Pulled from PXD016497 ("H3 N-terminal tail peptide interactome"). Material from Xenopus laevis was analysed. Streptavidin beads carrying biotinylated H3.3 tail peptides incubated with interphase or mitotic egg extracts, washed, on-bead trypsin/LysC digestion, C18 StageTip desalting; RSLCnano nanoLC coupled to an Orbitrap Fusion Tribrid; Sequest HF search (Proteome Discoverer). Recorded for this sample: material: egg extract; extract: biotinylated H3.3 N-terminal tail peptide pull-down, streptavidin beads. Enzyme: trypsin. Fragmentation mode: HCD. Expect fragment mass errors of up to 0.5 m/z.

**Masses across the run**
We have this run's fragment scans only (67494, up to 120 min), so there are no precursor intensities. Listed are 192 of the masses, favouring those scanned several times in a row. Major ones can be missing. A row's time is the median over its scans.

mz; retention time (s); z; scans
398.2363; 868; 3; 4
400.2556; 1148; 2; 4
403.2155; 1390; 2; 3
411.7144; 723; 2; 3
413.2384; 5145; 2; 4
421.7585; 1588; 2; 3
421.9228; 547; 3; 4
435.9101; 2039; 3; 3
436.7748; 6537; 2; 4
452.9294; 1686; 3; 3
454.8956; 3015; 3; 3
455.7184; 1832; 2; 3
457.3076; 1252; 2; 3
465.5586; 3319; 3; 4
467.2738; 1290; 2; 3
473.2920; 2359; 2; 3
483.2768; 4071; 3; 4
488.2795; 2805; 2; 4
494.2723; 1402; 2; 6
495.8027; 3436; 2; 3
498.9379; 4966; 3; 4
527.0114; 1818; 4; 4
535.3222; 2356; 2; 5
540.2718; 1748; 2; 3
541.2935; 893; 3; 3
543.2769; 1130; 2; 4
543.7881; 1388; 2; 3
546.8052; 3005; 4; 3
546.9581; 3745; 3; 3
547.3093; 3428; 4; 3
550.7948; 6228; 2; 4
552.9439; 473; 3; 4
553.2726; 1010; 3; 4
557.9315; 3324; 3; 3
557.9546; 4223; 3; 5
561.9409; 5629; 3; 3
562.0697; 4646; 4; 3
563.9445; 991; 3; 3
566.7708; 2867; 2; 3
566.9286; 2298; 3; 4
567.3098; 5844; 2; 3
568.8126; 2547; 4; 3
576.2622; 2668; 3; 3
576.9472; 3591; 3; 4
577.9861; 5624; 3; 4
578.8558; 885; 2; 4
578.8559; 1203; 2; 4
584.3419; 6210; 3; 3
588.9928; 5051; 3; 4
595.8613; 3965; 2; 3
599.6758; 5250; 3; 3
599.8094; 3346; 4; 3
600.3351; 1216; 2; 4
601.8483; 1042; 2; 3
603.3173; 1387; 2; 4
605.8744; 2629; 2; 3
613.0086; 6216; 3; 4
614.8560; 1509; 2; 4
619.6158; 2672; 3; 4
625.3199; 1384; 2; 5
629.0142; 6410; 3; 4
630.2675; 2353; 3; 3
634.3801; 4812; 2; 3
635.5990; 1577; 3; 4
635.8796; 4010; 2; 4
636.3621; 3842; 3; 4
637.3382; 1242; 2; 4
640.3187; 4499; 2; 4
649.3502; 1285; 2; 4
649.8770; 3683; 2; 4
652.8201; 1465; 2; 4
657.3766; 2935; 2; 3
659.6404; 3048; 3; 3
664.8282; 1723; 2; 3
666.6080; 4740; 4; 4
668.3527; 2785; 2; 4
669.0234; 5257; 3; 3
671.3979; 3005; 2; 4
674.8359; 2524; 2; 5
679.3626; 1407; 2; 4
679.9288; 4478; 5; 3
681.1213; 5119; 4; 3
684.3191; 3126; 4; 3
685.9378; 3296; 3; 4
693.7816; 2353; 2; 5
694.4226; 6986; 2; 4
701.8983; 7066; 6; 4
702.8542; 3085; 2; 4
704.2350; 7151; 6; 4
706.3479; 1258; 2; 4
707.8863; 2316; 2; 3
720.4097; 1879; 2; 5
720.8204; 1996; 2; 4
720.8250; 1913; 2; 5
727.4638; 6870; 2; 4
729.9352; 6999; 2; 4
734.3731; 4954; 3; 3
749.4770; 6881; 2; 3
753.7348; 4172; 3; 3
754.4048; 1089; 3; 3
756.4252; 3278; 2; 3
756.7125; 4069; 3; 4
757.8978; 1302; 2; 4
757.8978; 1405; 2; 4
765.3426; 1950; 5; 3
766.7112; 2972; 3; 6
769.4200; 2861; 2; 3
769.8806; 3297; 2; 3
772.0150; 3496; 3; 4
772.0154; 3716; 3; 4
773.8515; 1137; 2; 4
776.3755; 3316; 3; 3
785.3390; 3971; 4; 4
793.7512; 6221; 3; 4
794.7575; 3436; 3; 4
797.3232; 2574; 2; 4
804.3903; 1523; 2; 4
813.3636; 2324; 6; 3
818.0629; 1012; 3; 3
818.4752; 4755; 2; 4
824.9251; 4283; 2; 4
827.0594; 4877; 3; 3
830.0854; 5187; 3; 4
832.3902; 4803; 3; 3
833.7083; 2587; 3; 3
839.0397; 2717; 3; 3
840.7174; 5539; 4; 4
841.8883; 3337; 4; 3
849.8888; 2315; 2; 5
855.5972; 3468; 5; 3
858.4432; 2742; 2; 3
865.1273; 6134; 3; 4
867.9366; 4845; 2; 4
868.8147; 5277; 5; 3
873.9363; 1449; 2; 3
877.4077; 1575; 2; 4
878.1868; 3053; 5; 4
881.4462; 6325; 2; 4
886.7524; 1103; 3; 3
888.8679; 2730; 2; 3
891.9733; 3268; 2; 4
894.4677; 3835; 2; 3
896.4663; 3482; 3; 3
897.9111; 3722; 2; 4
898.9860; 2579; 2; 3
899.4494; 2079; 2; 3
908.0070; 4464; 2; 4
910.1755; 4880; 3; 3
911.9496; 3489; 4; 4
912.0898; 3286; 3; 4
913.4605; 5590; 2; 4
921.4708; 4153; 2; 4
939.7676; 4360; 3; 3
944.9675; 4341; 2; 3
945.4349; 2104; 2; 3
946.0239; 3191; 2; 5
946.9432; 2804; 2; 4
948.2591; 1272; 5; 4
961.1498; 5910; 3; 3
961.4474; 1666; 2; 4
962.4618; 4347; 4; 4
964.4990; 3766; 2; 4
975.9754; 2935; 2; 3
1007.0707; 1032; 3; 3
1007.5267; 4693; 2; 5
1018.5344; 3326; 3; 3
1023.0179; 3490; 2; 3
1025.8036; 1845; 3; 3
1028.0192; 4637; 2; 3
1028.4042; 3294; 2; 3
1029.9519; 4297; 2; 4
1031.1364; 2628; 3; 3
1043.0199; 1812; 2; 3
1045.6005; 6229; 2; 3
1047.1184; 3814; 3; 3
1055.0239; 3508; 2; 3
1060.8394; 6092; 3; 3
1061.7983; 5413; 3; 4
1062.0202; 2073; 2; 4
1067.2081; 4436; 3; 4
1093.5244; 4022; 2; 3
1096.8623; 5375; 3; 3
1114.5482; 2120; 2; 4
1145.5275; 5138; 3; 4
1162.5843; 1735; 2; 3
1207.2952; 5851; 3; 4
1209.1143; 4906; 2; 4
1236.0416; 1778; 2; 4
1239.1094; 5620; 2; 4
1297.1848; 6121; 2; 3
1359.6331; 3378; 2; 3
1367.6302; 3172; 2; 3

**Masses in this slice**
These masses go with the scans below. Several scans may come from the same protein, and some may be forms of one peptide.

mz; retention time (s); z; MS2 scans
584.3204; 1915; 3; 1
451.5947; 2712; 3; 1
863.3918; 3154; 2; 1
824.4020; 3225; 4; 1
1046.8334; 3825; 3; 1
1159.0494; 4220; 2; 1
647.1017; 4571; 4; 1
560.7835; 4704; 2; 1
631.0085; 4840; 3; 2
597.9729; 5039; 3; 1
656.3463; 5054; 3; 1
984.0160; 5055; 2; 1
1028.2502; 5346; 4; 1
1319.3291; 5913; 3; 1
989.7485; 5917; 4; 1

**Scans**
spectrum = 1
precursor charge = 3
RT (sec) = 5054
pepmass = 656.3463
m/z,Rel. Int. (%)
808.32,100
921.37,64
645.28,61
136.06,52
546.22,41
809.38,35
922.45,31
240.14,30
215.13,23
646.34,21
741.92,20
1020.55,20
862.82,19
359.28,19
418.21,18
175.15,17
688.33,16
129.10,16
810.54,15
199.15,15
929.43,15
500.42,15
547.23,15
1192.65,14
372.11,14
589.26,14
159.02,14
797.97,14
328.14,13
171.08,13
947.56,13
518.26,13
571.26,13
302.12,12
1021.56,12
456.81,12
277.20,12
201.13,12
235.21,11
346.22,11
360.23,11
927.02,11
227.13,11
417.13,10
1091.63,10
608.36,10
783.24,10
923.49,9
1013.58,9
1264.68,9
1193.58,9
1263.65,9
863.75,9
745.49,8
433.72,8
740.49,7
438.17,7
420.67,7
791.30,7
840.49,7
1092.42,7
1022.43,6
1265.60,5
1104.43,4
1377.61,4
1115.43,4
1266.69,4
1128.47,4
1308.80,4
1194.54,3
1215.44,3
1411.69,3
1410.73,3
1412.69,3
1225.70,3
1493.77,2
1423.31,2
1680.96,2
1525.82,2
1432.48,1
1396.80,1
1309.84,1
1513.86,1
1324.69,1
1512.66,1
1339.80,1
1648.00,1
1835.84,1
Proposed peptide: GSLTPTFATAVLYVQNER (prob. 0.99)
Annotation:
* 136.06 = Y immonium
* 175.15 = y1
* 240.14 = b3-18
* 359.28 = b4
* 418.21 = y3
* 438.17 = b5-18
* 546.22 = y4
* 547.23 = y4+i
* 571.26 = b12-18(2+)
* 645.28 = y5
* 646.34 = y5+i
* 791.30 = y6-17
* 808.32 = y6
* 809.38 = y6+i
* 921.37 = y7
* 922.45 = y7+i
* 929.43 = b10-18
* 947.56 = b10
* 1020.55 = y8
* 1021.56 = y8+i
* 1091.63 = y9
* 1192.65 = y10
* 1193.58 = y10+i
* 1263.65 = y11
* 1410.73 = y12
* 1411.69 = y12+i
* 1493.77 = y13-18

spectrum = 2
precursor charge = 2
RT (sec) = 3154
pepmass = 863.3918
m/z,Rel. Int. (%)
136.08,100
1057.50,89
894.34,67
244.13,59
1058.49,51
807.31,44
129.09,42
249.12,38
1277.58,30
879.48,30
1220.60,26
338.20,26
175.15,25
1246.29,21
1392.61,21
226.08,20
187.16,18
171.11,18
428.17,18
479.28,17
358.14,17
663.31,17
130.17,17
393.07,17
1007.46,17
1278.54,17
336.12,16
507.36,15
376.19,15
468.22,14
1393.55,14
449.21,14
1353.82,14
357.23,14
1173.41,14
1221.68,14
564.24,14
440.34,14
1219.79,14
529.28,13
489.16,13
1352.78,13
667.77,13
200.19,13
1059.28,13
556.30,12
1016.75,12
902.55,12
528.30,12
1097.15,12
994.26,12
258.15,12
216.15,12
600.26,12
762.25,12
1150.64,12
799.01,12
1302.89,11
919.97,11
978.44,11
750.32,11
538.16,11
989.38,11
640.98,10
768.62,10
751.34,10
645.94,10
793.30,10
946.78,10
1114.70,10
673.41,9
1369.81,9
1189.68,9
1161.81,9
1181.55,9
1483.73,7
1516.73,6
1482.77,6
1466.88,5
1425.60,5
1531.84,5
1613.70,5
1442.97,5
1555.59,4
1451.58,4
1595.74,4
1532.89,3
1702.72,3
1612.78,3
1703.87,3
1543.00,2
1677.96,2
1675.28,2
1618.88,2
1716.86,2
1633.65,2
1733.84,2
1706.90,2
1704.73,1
Proposed peptide: IGYDGYYSGSPVEYR (prob. 0.99)
Annotation:
* 136.08 = Y immonium
* 171.11 = b2
* 175.15 = y1
* 338.20 = y2
* 449.21 = b4
* 529.28 = y9(2+)
* 663.31 = y5
* 750.32 = y6
* 807.31 = y7
* 894.34 = y8
* 1057.50 = y9
* 1058.49 = y9+i
* 1220.60 = y10
* 1221.68 = y10+i
* 1277.58 = y11
* 1278.54 = y11+i
* 1392.61 = y12
* 1393.55 = y12+i
* 1555.59 = y13
* 1595.74 = y14-17
* 1612.78 = y14

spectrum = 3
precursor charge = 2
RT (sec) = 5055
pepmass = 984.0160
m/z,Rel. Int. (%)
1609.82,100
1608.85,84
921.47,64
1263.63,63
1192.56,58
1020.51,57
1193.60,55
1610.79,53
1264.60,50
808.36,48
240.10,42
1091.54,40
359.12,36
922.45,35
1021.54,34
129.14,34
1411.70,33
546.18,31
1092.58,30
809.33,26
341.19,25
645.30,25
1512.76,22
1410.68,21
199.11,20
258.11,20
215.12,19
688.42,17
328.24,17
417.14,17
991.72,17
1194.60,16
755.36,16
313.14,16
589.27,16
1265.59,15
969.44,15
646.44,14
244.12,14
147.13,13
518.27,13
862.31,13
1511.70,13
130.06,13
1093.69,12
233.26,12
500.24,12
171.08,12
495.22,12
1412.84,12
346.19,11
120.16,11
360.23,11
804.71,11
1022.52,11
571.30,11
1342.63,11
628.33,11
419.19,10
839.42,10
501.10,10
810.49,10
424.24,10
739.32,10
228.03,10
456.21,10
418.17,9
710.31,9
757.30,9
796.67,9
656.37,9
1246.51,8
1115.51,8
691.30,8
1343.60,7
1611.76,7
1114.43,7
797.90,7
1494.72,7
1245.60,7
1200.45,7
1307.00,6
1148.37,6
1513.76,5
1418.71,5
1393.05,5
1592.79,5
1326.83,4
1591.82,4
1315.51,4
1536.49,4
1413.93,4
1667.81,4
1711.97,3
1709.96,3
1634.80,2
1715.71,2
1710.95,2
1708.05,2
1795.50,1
Same neutral mass as scan 1, at another charge and at about the same time. Shared peaks include scan 1's y5, y6, y7, y8, y9, y10, y11 and y12.
Proposed peptide: GSLTPTFATAVLYVQNER (prob. 0.99)
Annotation:
* 120.16 = F immonium
* 240.10 = b3-18
* 258.11 = b3
* 341.19 = b4-18
* 359.12 = b4
* 360.23 = b4+i
* 418.17 = y3
* 456.21 = b5
* 546.18 = y4
* 628.33 = y5-17
* 645.30 = y5
* 757.30 = b8-18
* 808.36 = y6
* 809.33 = y6+i
* 921.47 = y7
* 922.45 = y7+i
* 1020.51 = y8
* 1021.54 = y8+i
* 1091.54 = y9
* 1092.58 = y9+i
* 1192.56 = y10
* 1193.60 = y10+i
* 1245.60 = y11-18
* 1263.63 = y11
* 1264.60 = y11+i
* 1410.68 = y12
* 1494.72 = y13-17
* 1511.70 = y13
* 1591.82 = y14-17
* 1592.79 = y14-17+i
* 1608.85 = y14
* 1609.82 = y14+i
* 1709.96 = y15
* 1710.95 = y15+i

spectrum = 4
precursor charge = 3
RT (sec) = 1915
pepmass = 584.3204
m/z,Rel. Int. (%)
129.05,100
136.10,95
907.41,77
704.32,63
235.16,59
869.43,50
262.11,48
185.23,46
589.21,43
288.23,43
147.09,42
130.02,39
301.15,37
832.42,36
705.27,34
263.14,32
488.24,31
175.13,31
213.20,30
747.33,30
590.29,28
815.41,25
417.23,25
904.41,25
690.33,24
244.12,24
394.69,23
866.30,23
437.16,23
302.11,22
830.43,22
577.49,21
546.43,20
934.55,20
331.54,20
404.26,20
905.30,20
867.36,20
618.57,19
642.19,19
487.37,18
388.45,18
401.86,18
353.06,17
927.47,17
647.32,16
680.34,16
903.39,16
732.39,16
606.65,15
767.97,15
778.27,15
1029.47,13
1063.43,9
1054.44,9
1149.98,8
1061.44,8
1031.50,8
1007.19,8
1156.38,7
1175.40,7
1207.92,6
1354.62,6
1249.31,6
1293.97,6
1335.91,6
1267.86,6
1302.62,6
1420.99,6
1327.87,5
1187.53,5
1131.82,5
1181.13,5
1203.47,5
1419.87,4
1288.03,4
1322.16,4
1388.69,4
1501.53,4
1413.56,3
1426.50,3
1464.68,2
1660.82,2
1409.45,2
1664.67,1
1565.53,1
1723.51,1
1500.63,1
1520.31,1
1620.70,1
Proposed peptide: IVVHQLGTAQDTAELR (prob. 0.99)
Annotation:
* 175.13 = y1
* 185.23 = a2
* 213.20 = b2
* 288.23 = y2
* 417.23 = y3
* 488.24 = y4
* 589.21 = y5
* 690.33 = b6
* 704.32 = y6
* 705.27 = y6+i
* 732.39 = b14(2+)
* 747.33 = b7
* 815.41 = y7-17
* 830.43 = b8-18
* 832.42 = y7
* 903.39 = y8
* 1029.47 = b10-18
* 1061.44 = y10
* 1302.62 = y12

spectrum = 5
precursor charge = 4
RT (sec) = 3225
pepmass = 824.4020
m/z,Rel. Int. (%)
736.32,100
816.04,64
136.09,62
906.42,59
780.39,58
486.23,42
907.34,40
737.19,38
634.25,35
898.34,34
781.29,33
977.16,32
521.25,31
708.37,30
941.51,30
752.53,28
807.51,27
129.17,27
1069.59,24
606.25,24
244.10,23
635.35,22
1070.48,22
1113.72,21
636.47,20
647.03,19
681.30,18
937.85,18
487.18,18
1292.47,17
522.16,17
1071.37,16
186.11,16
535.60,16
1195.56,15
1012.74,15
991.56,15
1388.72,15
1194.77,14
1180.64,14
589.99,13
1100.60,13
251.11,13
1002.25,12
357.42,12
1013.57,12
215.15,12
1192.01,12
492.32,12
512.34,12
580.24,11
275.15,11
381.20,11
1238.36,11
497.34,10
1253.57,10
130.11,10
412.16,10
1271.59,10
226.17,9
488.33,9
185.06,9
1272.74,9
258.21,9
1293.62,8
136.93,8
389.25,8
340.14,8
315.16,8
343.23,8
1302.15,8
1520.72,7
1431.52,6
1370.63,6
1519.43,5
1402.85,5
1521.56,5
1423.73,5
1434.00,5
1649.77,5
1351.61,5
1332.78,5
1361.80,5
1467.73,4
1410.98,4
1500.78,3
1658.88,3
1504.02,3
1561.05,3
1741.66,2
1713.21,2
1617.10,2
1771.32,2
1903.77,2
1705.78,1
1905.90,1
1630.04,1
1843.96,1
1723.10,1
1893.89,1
Proposed peptide: RNSYISGQYSDAASFQNLNQHLNSLPNGAK (prob. 0.99)
Annotation:
* 129.17 = a1 or y1-18
* 136.09 = Y immonium
* 244.10 = y5(2+)
* 258.21 = y3-17
* 275.15 = y3
* 340.14 = b3-18
* 389.25 = y4
* 486.23 = y5
* 487.18 = y5+i
* 521.25 = b4
* 589.99 = y11(2+)
* 634.25 = b5
* 647.03 = y12(2+)
* 898.34 = y16(2+)
* 906.42 = b8
* 907.34 = b8+i
* 941.51 = y17(2+)
* 977.16 = y18(2+)
* 1002.25 = b18(2+)
* 1012.74 = y19(2+)
* 1069.59 = b9
* 1113.72 = y21(2+)
* 1192.01 = b21(2+)
* 1195.56 = y22(2+)
* 1253.57 = b11-18
* 1271.59 = b11
* 1272.74 = b11+i
* 1388.72 = y13-17
* 1500.78 = b14

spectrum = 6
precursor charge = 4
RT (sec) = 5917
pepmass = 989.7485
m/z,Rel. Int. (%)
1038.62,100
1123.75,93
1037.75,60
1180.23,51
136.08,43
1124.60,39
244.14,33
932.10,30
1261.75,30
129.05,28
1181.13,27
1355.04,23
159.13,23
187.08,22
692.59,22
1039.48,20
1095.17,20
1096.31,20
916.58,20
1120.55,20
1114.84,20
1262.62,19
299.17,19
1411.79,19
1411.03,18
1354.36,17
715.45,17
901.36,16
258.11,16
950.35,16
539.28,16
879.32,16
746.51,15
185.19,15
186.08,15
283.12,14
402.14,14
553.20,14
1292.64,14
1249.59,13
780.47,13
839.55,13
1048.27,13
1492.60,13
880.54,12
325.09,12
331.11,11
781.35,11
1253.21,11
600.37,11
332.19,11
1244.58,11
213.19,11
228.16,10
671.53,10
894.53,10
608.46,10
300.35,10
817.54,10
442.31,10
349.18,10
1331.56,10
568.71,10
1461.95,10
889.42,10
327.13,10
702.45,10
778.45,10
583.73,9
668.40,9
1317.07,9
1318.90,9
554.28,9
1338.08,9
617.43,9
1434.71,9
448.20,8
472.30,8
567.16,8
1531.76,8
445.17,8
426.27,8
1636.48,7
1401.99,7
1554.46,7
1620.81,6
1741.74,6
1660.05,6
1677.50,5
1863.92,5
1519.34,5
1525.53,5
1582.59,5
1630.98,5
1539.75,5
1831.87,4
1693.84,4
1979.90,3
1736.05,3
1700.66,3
Proposed peptide: SVAPLNLDNLVIGQYIGNPDGQGEAQEGYLDDRTVPK (prob. 0.99)
Annotation:
* 129.05 = y1-18
* 136.08 = Y immonium
* 159.13 = a2
* 187.08 = b2
* 244.14 = y2
* 258.11 = b3
* 426.27 = y4-18
* 472.30 = y8(2+)
* 600.37 = y5
* 692.59 = y19(3+)
* 715.45 = y6
* 746.51 = y13(2+)
* 839.55 = y15(2+)
* 932.10 = y17(2+)
* 1037.75 = y19(2+) or b10
* 1095.17 = y20(2+)
* 1123.75 = y21(2+)
* 1180.23 = y22(2+)
* 1249.59 = b12
* 1261.75 = y23(2+)
* 1292.64 = y11
* 1354.36 = y25(2+)
* 1411.03 = y26(2+)
* 1434.71 = b14
* 1620.81 = y14
* 1693.84 = b16-17
* 1736.05 = y32-18(2+)
* 1863.92 = b18-18

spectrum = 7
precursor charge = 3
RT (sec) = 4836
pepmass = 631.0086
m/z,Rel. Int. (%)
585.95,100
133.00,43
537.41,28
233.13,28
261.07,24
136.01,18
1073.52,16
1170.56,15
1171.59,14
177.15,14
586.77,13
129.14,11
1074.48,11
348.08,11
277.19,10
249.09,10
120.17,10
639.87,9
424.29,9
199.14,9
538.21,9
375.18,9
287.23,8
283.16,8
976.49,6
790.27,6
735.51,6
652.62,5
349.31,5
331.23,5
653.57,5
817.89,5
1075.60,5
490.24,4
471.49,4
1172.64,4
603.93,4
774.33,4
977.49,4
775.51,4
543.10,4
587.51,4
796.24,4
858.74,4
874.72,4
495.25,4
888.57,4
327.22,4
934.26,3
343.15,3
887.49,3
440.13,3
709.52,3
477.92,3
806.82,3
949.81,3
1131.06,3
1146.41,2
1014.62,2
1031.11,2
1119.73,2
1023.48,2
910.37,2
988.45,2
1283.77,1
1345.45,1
Proposed peptide: LFYLALPPSVYHDVTR (prob. 0.98)
Annotation:
* 120.17 = F immonium
* 136.01 = Y immonium
* 233.13 = a2
* 261.07 = b2
* 375.18 = y3
* 424.29 = b3
* 490.24 = y4
* 537.41 = y9(2+) or b4
* 585.95 = y10(2+)
* 790.27 = y6
* 976.49 = y8
* 977.49 = y8+i
* 1073.52 = y9
* 1074.48 = y9+i
* 1170.56 = y10
* 1283.77 = y11

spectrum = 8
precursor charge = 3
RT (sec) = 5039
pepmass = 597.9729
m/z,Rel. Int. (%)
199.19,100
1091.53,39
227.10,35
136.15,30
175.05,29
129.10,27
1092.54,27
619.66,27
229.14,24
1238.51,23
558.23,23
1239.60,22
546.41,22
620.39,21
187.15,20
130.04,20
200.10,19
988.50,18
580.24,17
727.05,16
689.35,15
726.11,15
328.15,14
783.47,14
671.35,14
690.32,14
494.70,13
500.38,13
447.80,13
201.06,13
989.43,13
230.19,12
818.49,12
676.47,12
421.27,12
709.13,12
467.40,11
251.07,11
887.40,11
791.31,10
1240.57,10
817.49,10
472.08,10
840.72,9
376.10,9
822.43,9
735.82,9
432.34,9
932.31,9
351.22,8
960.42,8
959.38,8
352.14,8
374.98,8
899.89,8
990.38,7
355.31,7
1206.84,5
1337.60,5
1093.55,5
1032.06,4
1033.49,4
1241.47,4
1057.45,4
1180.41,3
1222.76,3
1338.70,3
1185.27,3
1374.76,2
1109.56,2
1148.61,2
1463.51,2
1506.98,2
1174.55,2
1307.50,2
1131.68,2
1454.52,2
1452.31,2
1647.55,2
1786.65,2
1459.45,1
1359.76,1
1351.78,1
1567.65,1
Proposed peptide: LILDVFCGNQMHFVR (prob. 0.99)
Annotation:
* 175.05 = y1
* 199.19 = a2
* 227.10 = b2
* 351.22 = b6(2+)
* 421.27 = y3
* 494.70 = y8(2+)
* 546.41 = y9(2+)
* 558.23 = y4
* 619.66 = y10(2+)
* 671.35 = y5-18
* 689.35 = y5
* 727.05 = y12(2+)
* 783.47 = y13(2+)
* 817.49 = y6
* 988.50 = y8
* 989.43 = y8+i
* 1091.53 = y9
* 1092.54 = y9+i
* 1238.51 = y10
* 1239.60 = y10+i
* 1337.60 = y11
* 1338.70 = y11+i

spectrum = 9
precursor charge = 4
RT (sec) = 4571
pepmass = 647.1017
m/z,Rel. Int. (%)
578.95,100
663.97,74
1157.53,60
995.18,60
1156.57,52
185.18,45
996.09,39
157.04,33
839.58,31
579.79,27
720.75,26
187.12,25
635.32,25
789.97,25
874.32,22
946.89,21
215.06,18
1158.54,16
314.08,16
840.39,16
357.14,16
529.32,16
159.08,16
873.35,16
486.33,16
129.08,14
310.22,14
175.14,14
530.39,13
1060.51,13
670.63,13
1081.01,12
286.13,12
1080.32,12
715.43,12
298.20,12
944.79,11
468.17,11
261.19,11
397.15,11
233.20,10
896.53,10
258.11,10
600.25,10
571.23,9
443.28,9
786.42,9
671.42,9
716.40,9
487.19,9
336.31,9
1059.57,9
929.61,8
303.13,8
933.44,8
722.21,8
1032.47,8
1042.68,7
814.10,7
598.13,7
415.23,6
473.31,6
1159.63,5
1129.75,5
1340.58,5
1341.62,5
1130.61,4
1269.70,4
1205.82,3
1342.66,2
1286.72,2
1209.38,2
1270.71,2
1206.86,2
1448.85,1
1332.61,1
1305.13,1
Proposed peptide: ICTPKKQFIVTPPPTIIEDCSVR (prob. 0.98)
Annotation:
* 157.04 = y1-18
* 175.14 = y1
* 336.31 = b6(2+)
* 397.15 = b4-18
* 415.23 = b4
* 578.95 = y5
* 663.97 = y12(2+)
* 995.18 = b18-18(2+)
* 1059.57 = b9
* 1156.57 = b21(2+)

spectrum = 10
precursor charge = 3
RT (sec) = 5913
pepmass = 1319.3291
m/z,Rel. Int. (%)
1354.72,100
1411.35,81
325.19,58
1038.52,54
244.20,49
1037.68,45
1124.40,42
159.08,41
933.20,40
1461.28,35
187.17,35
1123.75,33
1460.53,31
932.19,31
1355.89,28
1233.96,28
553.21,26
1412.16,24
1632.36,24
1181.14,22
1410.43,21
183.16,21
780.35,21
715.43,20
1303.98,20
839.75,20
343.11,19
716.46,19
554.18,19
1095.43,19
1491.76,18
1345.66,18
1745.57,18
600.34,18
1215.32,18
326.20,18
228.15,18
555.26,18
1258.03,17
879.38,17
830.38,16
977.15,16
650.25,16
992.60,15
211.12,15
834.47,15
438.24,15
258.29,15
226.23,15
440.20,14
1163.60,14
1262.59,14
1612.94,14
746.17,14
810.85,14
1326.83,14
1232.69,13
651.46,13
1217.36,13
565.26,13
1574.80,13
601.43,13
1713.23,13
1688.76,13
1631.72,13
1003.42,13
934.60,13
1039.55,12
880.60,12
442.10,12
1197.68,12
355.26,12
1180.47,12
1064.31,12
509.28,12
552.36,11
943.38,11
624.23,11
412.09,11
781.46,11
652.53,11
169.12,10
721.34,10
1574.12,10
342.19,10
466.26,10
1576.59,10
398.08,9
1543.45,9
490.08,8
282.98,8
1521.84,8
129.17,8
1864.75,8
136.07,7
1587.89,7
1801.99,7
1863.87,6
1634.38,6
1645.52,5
The same neutral mass as scan 6, in a different charge state and at about the same time. The peaks in common include scan 6's b3, y2, y5, y6, y17(2+), y20(2+), y21(2+) and y22(2+).
Proposed peptide: SVAPLNLDNLVIGQYIGNPDGQGEAQEGYLDDRTVPK (prob. 0.99)
Annotation:
* 129.17 = y1-18
* 136.07 = Y immonium
* 159.08 = a2
* 169.12 = b2-18
* 187.17 = b2
* 226.23 = y2-18
* 244.20 = y2
* 258.29 = b3
* 325.19 = y3-18
* 343.11 = y3
* 355.26 = b4
* 565.26 = b6-17
* 600.34 = y5
* 715.43 = y6
* 830.38 = y7
* 932.19 = y17(2+)
* 943.38 = y8
* 1037.68 = b10
* 1095.43 = y20(2+)
* 1123.75 = y21(2+)
* 1163.60 = y10
* 1180.47 = y22(2+)
* 1232.69 = b12-17
* 1233.96 = y34(3+)
* 1460.53 = y27(2+)
* 1491.76 = y13
* 1574.12 = y29(2+)
* 1631.72 = y30(2+)
* 1863.87 = b18-18
* 1864.75 = b18-18+i

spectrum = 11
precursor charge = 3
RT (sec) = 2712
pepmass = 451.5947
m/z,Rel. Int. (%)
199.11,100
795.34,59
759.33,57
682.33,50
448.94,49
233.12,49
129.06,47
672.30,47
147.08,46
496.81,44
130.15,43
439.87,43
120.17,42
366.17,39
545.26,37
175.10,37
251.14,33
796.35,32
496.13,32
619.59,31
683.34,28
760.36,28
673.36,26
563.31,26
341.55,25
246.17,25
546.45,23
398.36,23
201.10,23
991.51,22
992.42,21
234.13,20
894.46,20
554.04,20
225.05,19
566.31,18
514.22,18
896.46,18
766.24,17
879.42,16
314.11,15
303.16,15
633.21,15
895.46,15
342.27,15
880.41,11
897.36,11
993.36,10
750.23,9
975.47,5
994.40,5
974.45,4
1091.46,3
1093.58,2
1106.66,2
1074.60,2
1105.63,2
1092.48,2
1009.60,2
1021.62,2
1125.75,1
Proposed peptide: IFTPVLHQLER (prob. 0.99)
Annotation:
* 120.17 = F immonium
* 175.10 = y1
* 233.12 = a2
* 341.55 = y5(2+)
* 398.36 = y6(2+)
* 496.13 = y8(2+)
* 545.26 = y4
* 682.33 = y5
* 683.34 = y5+i
* 795.34 = y6
* 796.35 = y6+i
* 894.46 = y7
* 974.45 = y8-17
* 991.51 = y8

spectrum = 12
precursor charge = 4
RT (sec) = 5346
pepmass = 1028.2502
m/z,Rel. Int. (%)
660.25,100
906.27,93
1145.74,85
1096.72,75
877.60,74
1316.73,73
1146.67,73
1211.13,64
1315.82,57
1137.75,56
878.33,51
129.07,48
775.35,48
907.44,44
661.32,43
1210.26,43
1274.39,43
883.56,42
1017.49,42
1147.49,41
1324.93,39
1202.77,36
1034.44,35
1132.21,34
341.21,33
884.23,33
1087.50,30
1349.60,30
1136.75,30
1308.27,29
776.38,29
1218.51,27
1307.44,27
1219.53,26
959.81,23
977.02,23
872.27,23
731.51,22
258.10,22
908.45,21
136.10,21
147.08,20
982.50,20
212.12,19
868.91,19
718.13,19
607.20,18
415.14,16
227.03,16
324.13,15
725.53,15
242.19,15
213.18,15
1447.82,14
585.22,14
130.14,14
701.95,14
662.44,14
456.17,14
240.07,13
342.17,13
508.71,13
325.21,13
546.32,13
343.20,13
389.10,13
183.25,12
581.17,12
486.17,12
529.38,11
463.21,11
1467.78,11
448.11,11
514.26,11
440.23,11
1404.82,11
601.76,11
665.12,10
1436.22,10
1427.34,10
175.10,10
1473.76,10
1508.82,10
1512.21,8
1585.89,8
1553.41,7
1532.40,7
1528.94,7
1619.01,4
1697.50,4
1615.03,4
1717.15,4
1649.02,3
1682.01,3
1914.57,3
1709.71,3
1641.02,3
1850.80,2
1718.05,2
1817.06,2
Proposed peptide: QTLLEKEYFLTSANSHQEAVEQTIMALQMDPDSDVK (prob. 0.90)
Annotation:
* 129.07 = y1-18
* 136.10 = Y immonium
* 147.08 = y1
* 212.12 = b2-18
* 448.11 = y4
* 456.17 = b4
* 585.22 = b5
* 660.25 = y6
* 661.32 = y6+i
* 775.35 = y7
* 776.38 = y7+i
* 883.56 = b23(3+)
* 906.27 = y8
* 907.44 = y8+i
* 1034.44 = y9
* 1087.50 = b19-17(2+) or b19-18(2+)
* 1136.75 = b20-18(2+)
* 1145.74 = b20(2+)
* 1147.49 = y10
* 1210.26 = b21(2+)
* 1218.51 = y11
* 1219.53 = y11+i
* 1274.39 = b22(2+)
* 1315.82 = b23-18(2+)
* 1324.93 = b23(2+)
* 1349.60 = y12
* 1553.41 = y28(2+)

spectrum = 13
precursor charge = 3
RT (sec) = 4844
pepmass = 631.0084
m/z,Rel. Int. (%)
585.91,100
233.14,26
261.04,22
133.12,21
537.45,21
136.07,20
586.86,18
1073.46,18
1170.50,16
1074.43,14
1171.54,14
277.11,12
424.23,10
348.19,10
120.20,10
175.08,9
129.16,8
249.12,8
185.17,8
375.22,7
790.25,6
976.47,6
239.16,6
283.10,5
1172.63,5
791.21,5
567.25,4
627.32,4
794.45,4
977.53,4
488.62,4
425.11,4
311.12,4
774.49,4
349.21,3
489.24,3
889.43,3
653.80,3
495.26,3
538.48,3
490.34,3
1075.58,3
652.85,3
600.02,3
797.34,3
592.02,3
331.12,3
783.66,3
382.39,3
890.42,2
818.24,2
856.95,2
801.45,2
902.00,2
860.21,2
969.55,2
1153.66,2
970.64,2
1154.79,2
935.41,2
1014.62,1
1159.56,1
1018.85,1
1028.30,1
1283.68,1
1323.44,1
The same precursor as scan 7 and at about the same time. Recurring here: that scan's b3, y3, y6, y8, y9, y10, y10(2+) and y11.
Proposed peptide: LFYLALPPSVYHDVTR (prob. 0.99)
Annotation:
* 136.07 = Y immonium
* 175.08 = y1
* 233.14 = a2
* 261.04 = b2
* 375.22 = y3
* 424.23 = b3
* 425.11 = b3+i
* 488.62 = y8(2+)
* 537.45 = y9(2+)
* 585.91 = y10(2+)
* 627.32 = y5
* 790.25 = y6
* 976.47 = y8
* 977.53 = y8+i
* 1073.46 = y9
* 1074.43 = y9+i
* 1170.50 = y10
* 1171.54 = y10+i
* 1283.68 = y11

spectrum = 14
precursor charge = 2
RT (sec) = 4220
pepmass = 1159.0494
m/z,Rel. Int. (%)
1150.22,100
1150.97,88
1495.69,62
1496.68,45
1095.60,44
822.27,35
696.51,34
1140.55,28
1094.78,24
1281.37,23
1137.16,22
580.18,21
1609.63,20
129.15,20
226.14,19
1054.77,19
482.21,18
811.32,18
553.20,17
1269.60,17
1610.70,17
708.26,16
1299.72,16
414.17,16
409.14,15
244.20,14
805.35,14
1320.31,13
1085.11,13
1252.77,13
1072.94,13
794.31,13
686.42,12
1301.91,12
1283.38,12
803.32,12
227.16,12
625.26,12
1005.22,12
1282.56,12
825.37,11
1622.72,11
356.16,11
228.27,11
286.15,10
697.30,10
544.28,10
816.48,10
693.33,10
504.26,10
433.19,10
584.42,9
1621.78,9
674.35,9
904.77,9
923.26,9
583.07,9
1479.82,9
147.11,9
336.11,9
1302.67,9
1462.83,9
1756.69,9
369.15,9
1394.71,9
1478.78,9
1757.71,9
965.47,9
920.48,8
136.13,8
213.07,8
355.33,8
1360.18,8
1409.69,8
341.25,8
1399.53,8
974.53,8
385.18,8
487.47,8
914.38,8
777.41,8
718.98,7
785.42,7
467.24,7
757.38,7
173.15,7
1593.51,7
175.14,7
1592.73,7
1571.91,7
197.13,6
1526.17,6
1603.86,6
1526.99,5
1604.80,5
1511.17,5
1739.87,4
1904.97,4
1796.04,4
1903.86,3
Proposed peptide: KPGMFFNPEESELDLTYGSR (prob. 0.99)
Annotation:
* 136.13 = Y immonium
* 175.14 = y1
* 226.14 = b2
* 244.20 = y2-18
* 414.17 = b4
* 482.21 = y4
* 544.28 = b5-17
* 696.51 = y6
* 708.26 = b6
* 794.31 = y7-17 or a7
* 805.35 = b7-17
* 811.32 = y7
* 822.27 = b7
* 1140.55 = y10
* 1150.22 = prec-18(2+)
* 1150.97 = prec-17(2+)
* 1269.60 = y11
* 1495.69 = y13
* 1496.68 = y13+i
* 1592.73 = y14-17
* 1603.86 = b14-18
* 1609.63 = y14
* 1610.70 = y14+i
* 1621.78 = b14
* 1622.72 = b14+i
* 1739.87 = y15-17
* 1756.69 = y15
* 1757.71 = y15+i
* 1903.86 = y16
* 1904.97 = y16+i

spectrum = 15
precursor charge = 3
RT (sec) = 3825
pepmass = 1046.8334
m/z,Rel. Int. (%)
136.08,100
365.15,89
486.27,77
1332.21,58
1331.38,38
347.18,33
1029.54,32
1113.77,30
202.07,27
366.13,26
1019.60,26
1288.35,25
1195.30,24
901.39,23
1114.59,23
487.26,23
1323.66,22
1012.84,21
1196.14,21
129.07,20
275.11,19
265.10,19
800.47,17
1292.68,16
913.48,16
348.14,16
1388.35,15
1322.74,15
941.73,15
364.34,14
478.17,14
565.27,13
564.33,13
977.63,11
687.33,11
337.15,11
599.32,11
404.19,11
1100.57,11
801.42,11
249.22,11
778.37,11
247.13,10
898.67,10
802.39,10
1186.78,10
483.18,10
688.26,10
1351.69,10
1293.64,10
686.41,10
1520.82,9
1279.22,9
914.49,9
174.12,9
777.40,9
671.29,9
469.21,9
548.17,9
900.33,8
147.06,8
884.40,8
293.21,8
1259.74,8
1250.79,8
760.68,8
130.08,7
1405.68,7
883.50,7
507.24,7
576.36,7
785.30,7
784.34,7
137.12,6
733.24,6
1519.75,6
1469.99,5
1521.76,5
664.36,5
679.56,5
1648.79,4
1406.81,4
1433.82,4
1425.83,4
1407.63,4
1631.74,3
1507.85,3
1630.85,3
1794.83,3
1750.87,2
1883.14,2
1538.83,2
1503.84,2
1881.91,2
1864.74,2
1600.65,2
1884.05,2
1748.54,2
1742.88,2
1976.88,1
Compared with scan 5, the neutral mass is about 156.10 Da lighter. Shared peaks include scan 5's y3, y5, y17(2+), y19(2+) and y22(2+). Shifted by that mass: scan 5's b4 to 365.15 (b3 here), b5 to 478.17 (b4 here).
Proposed peptide: NSYISGQYSDAASFQNLNQHLNSLPNGAK (prob. 0.99)
Annotation:
* 129.07 = y1-18
* 136.08 = Y immonium
* 147.06 = y1
* 174.12 = a2
* 202.07 = b2
* 275.11 = y3
* 337.15 = a3
* 347.18 = b3-18
* 365.15 = b3
* 366.13 = b3+i
* 469.21 = y5-17
* 478.17 = b4
* 486.27 = y5
* 487.26 = y5+i
* 507.24 = y14(3+)
* 548.17 = b5-17
* 565.27 = b5
* 599.32 = y6
* 686.41 = y7
* 733.24 = b7-17
* 760.68 = y14(2+)
* 800.47 = y8
* 801.42 = y8+i
* 913.48 = y9
* 914.49 = y9+i
* 941.73 = y17(2+)
* 1012.84 = y19(2+)
* 1113.77 = y21(2+) or b20(2+)
* 1195.30 = y22(2+)
* 1292.68 = y12
* 1293.64 = y12+i
* 1331.38 = y25(2+)
* 1405.68 = y13
* 1406.81 = y13+i
* 1503.84 = y28-18(2+)
* 1519.75 = y14
* 1630.85 = y15-17
* 1631.74 = y15-17+i
* 1794.83 = y16
* 1881.91 = y17

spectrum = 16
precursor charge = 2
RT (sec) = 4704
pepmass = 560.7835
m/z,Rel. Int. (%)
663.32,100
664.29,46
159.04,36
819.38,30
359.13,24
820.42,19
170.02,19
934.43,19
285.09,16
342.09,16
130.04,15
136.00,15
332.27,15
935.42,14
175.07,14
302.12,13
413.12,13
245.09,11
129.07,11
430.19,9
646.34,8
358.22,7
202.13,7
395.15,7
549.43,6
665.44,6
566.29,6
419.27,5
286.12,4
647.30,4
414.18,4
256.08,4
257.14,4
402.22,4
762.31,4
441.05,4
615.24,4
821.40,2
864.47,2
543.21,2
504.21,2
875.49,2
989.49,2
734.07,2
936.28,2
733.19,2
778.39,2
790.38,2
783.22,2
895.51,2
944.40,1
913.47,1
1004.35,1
Proposed peptide: WDGVPFIMR (prob. 0.99)
Annotation:
* 175.07 = y1
* 285.09 = b2-17
* 302.12 = b2
* 332.27 = y5(2+)
* 342.09 = b3-17
* 359.13 = b3
* 402.22 = y3-17
* 419.27 = y3
* 430.19 = a4
* 566.29 = y4
* 646.34 = y5-17
* 647.30 = y5-17+i
* 663.32 = y5
* 664.29 = y5+i
* 762.31 = y6
* 819.38 = y7
* 820.42 = y7+i
* 934.43 = y8
* 935.42 = y8+i

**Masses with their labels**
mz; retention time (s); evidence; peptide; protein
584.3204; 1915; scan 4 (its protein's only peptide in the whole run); IVVHQLGTAQDTAELR; stx7.L (rests on one peptide)
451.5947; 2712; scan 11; IFTPVLHQLER; g6pd.L
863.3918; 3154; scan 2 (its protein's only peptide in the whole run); IGYDGYYSGSPVEYR; a variant or close relative of zc3h10.L (rests on one peptide)
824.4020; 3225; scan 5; RNSYISGQYSDAASFQNLNQHLNSLPNGAK; g6pd.L
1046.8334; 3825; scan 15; NSYISGQYSDAASFQNLNQHLNSLPNGAK; g6pd.L
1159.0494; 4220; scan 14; KPGMFFNPEESELDLTYGSR; g6pd.L
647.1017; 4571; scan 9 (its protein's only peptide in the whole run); ICTPKKQFIVTPPPTIIEDCSVR; Probable GPI-anchored adhesin-like protein PGA18 (A0A8J1KNM9) (rests on one peptide)
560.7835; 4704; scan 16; WDGVPFIMR; g6pd.L
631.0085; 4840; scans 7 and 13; LFYLALPPSVYHDVTR; g6pd.L
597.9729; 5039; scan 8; LILDVFCGNQMHFVR; g6pd.L
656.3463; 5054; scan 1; GSLTPTFATAVLYVQNER; g6pd.L
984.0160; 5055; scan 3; GSLTPTFATAVLYVQNER; g6pd.L
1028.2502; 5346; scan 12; QTLLEKEYFLTSANSHQEAVEQTIMALQMDPDSDVK; ppp4r1.L
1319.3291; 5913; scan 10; SVAPLNLDNLVIGQYIGNPDGQGEAQEGYLDDRTVPK; g6pd.L
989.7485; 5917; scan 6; SVAPLNLDNLVIGQYIGNPDGQGEAQEGYLDDRTVPK; g6pd.L

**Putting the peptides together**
- Scans 1, 3, 5, 6, 7, 8, 10, 11, 13, 14, 15 and 16: 9 peptides of Glucose-6-phosphate 1-dehydrogenase (g6pd.L, A0A8J1LEI1). These scans cover residues 117-146, 150-165, 307-370, 421-440, 453-467 and 477-487 of its 528 residues.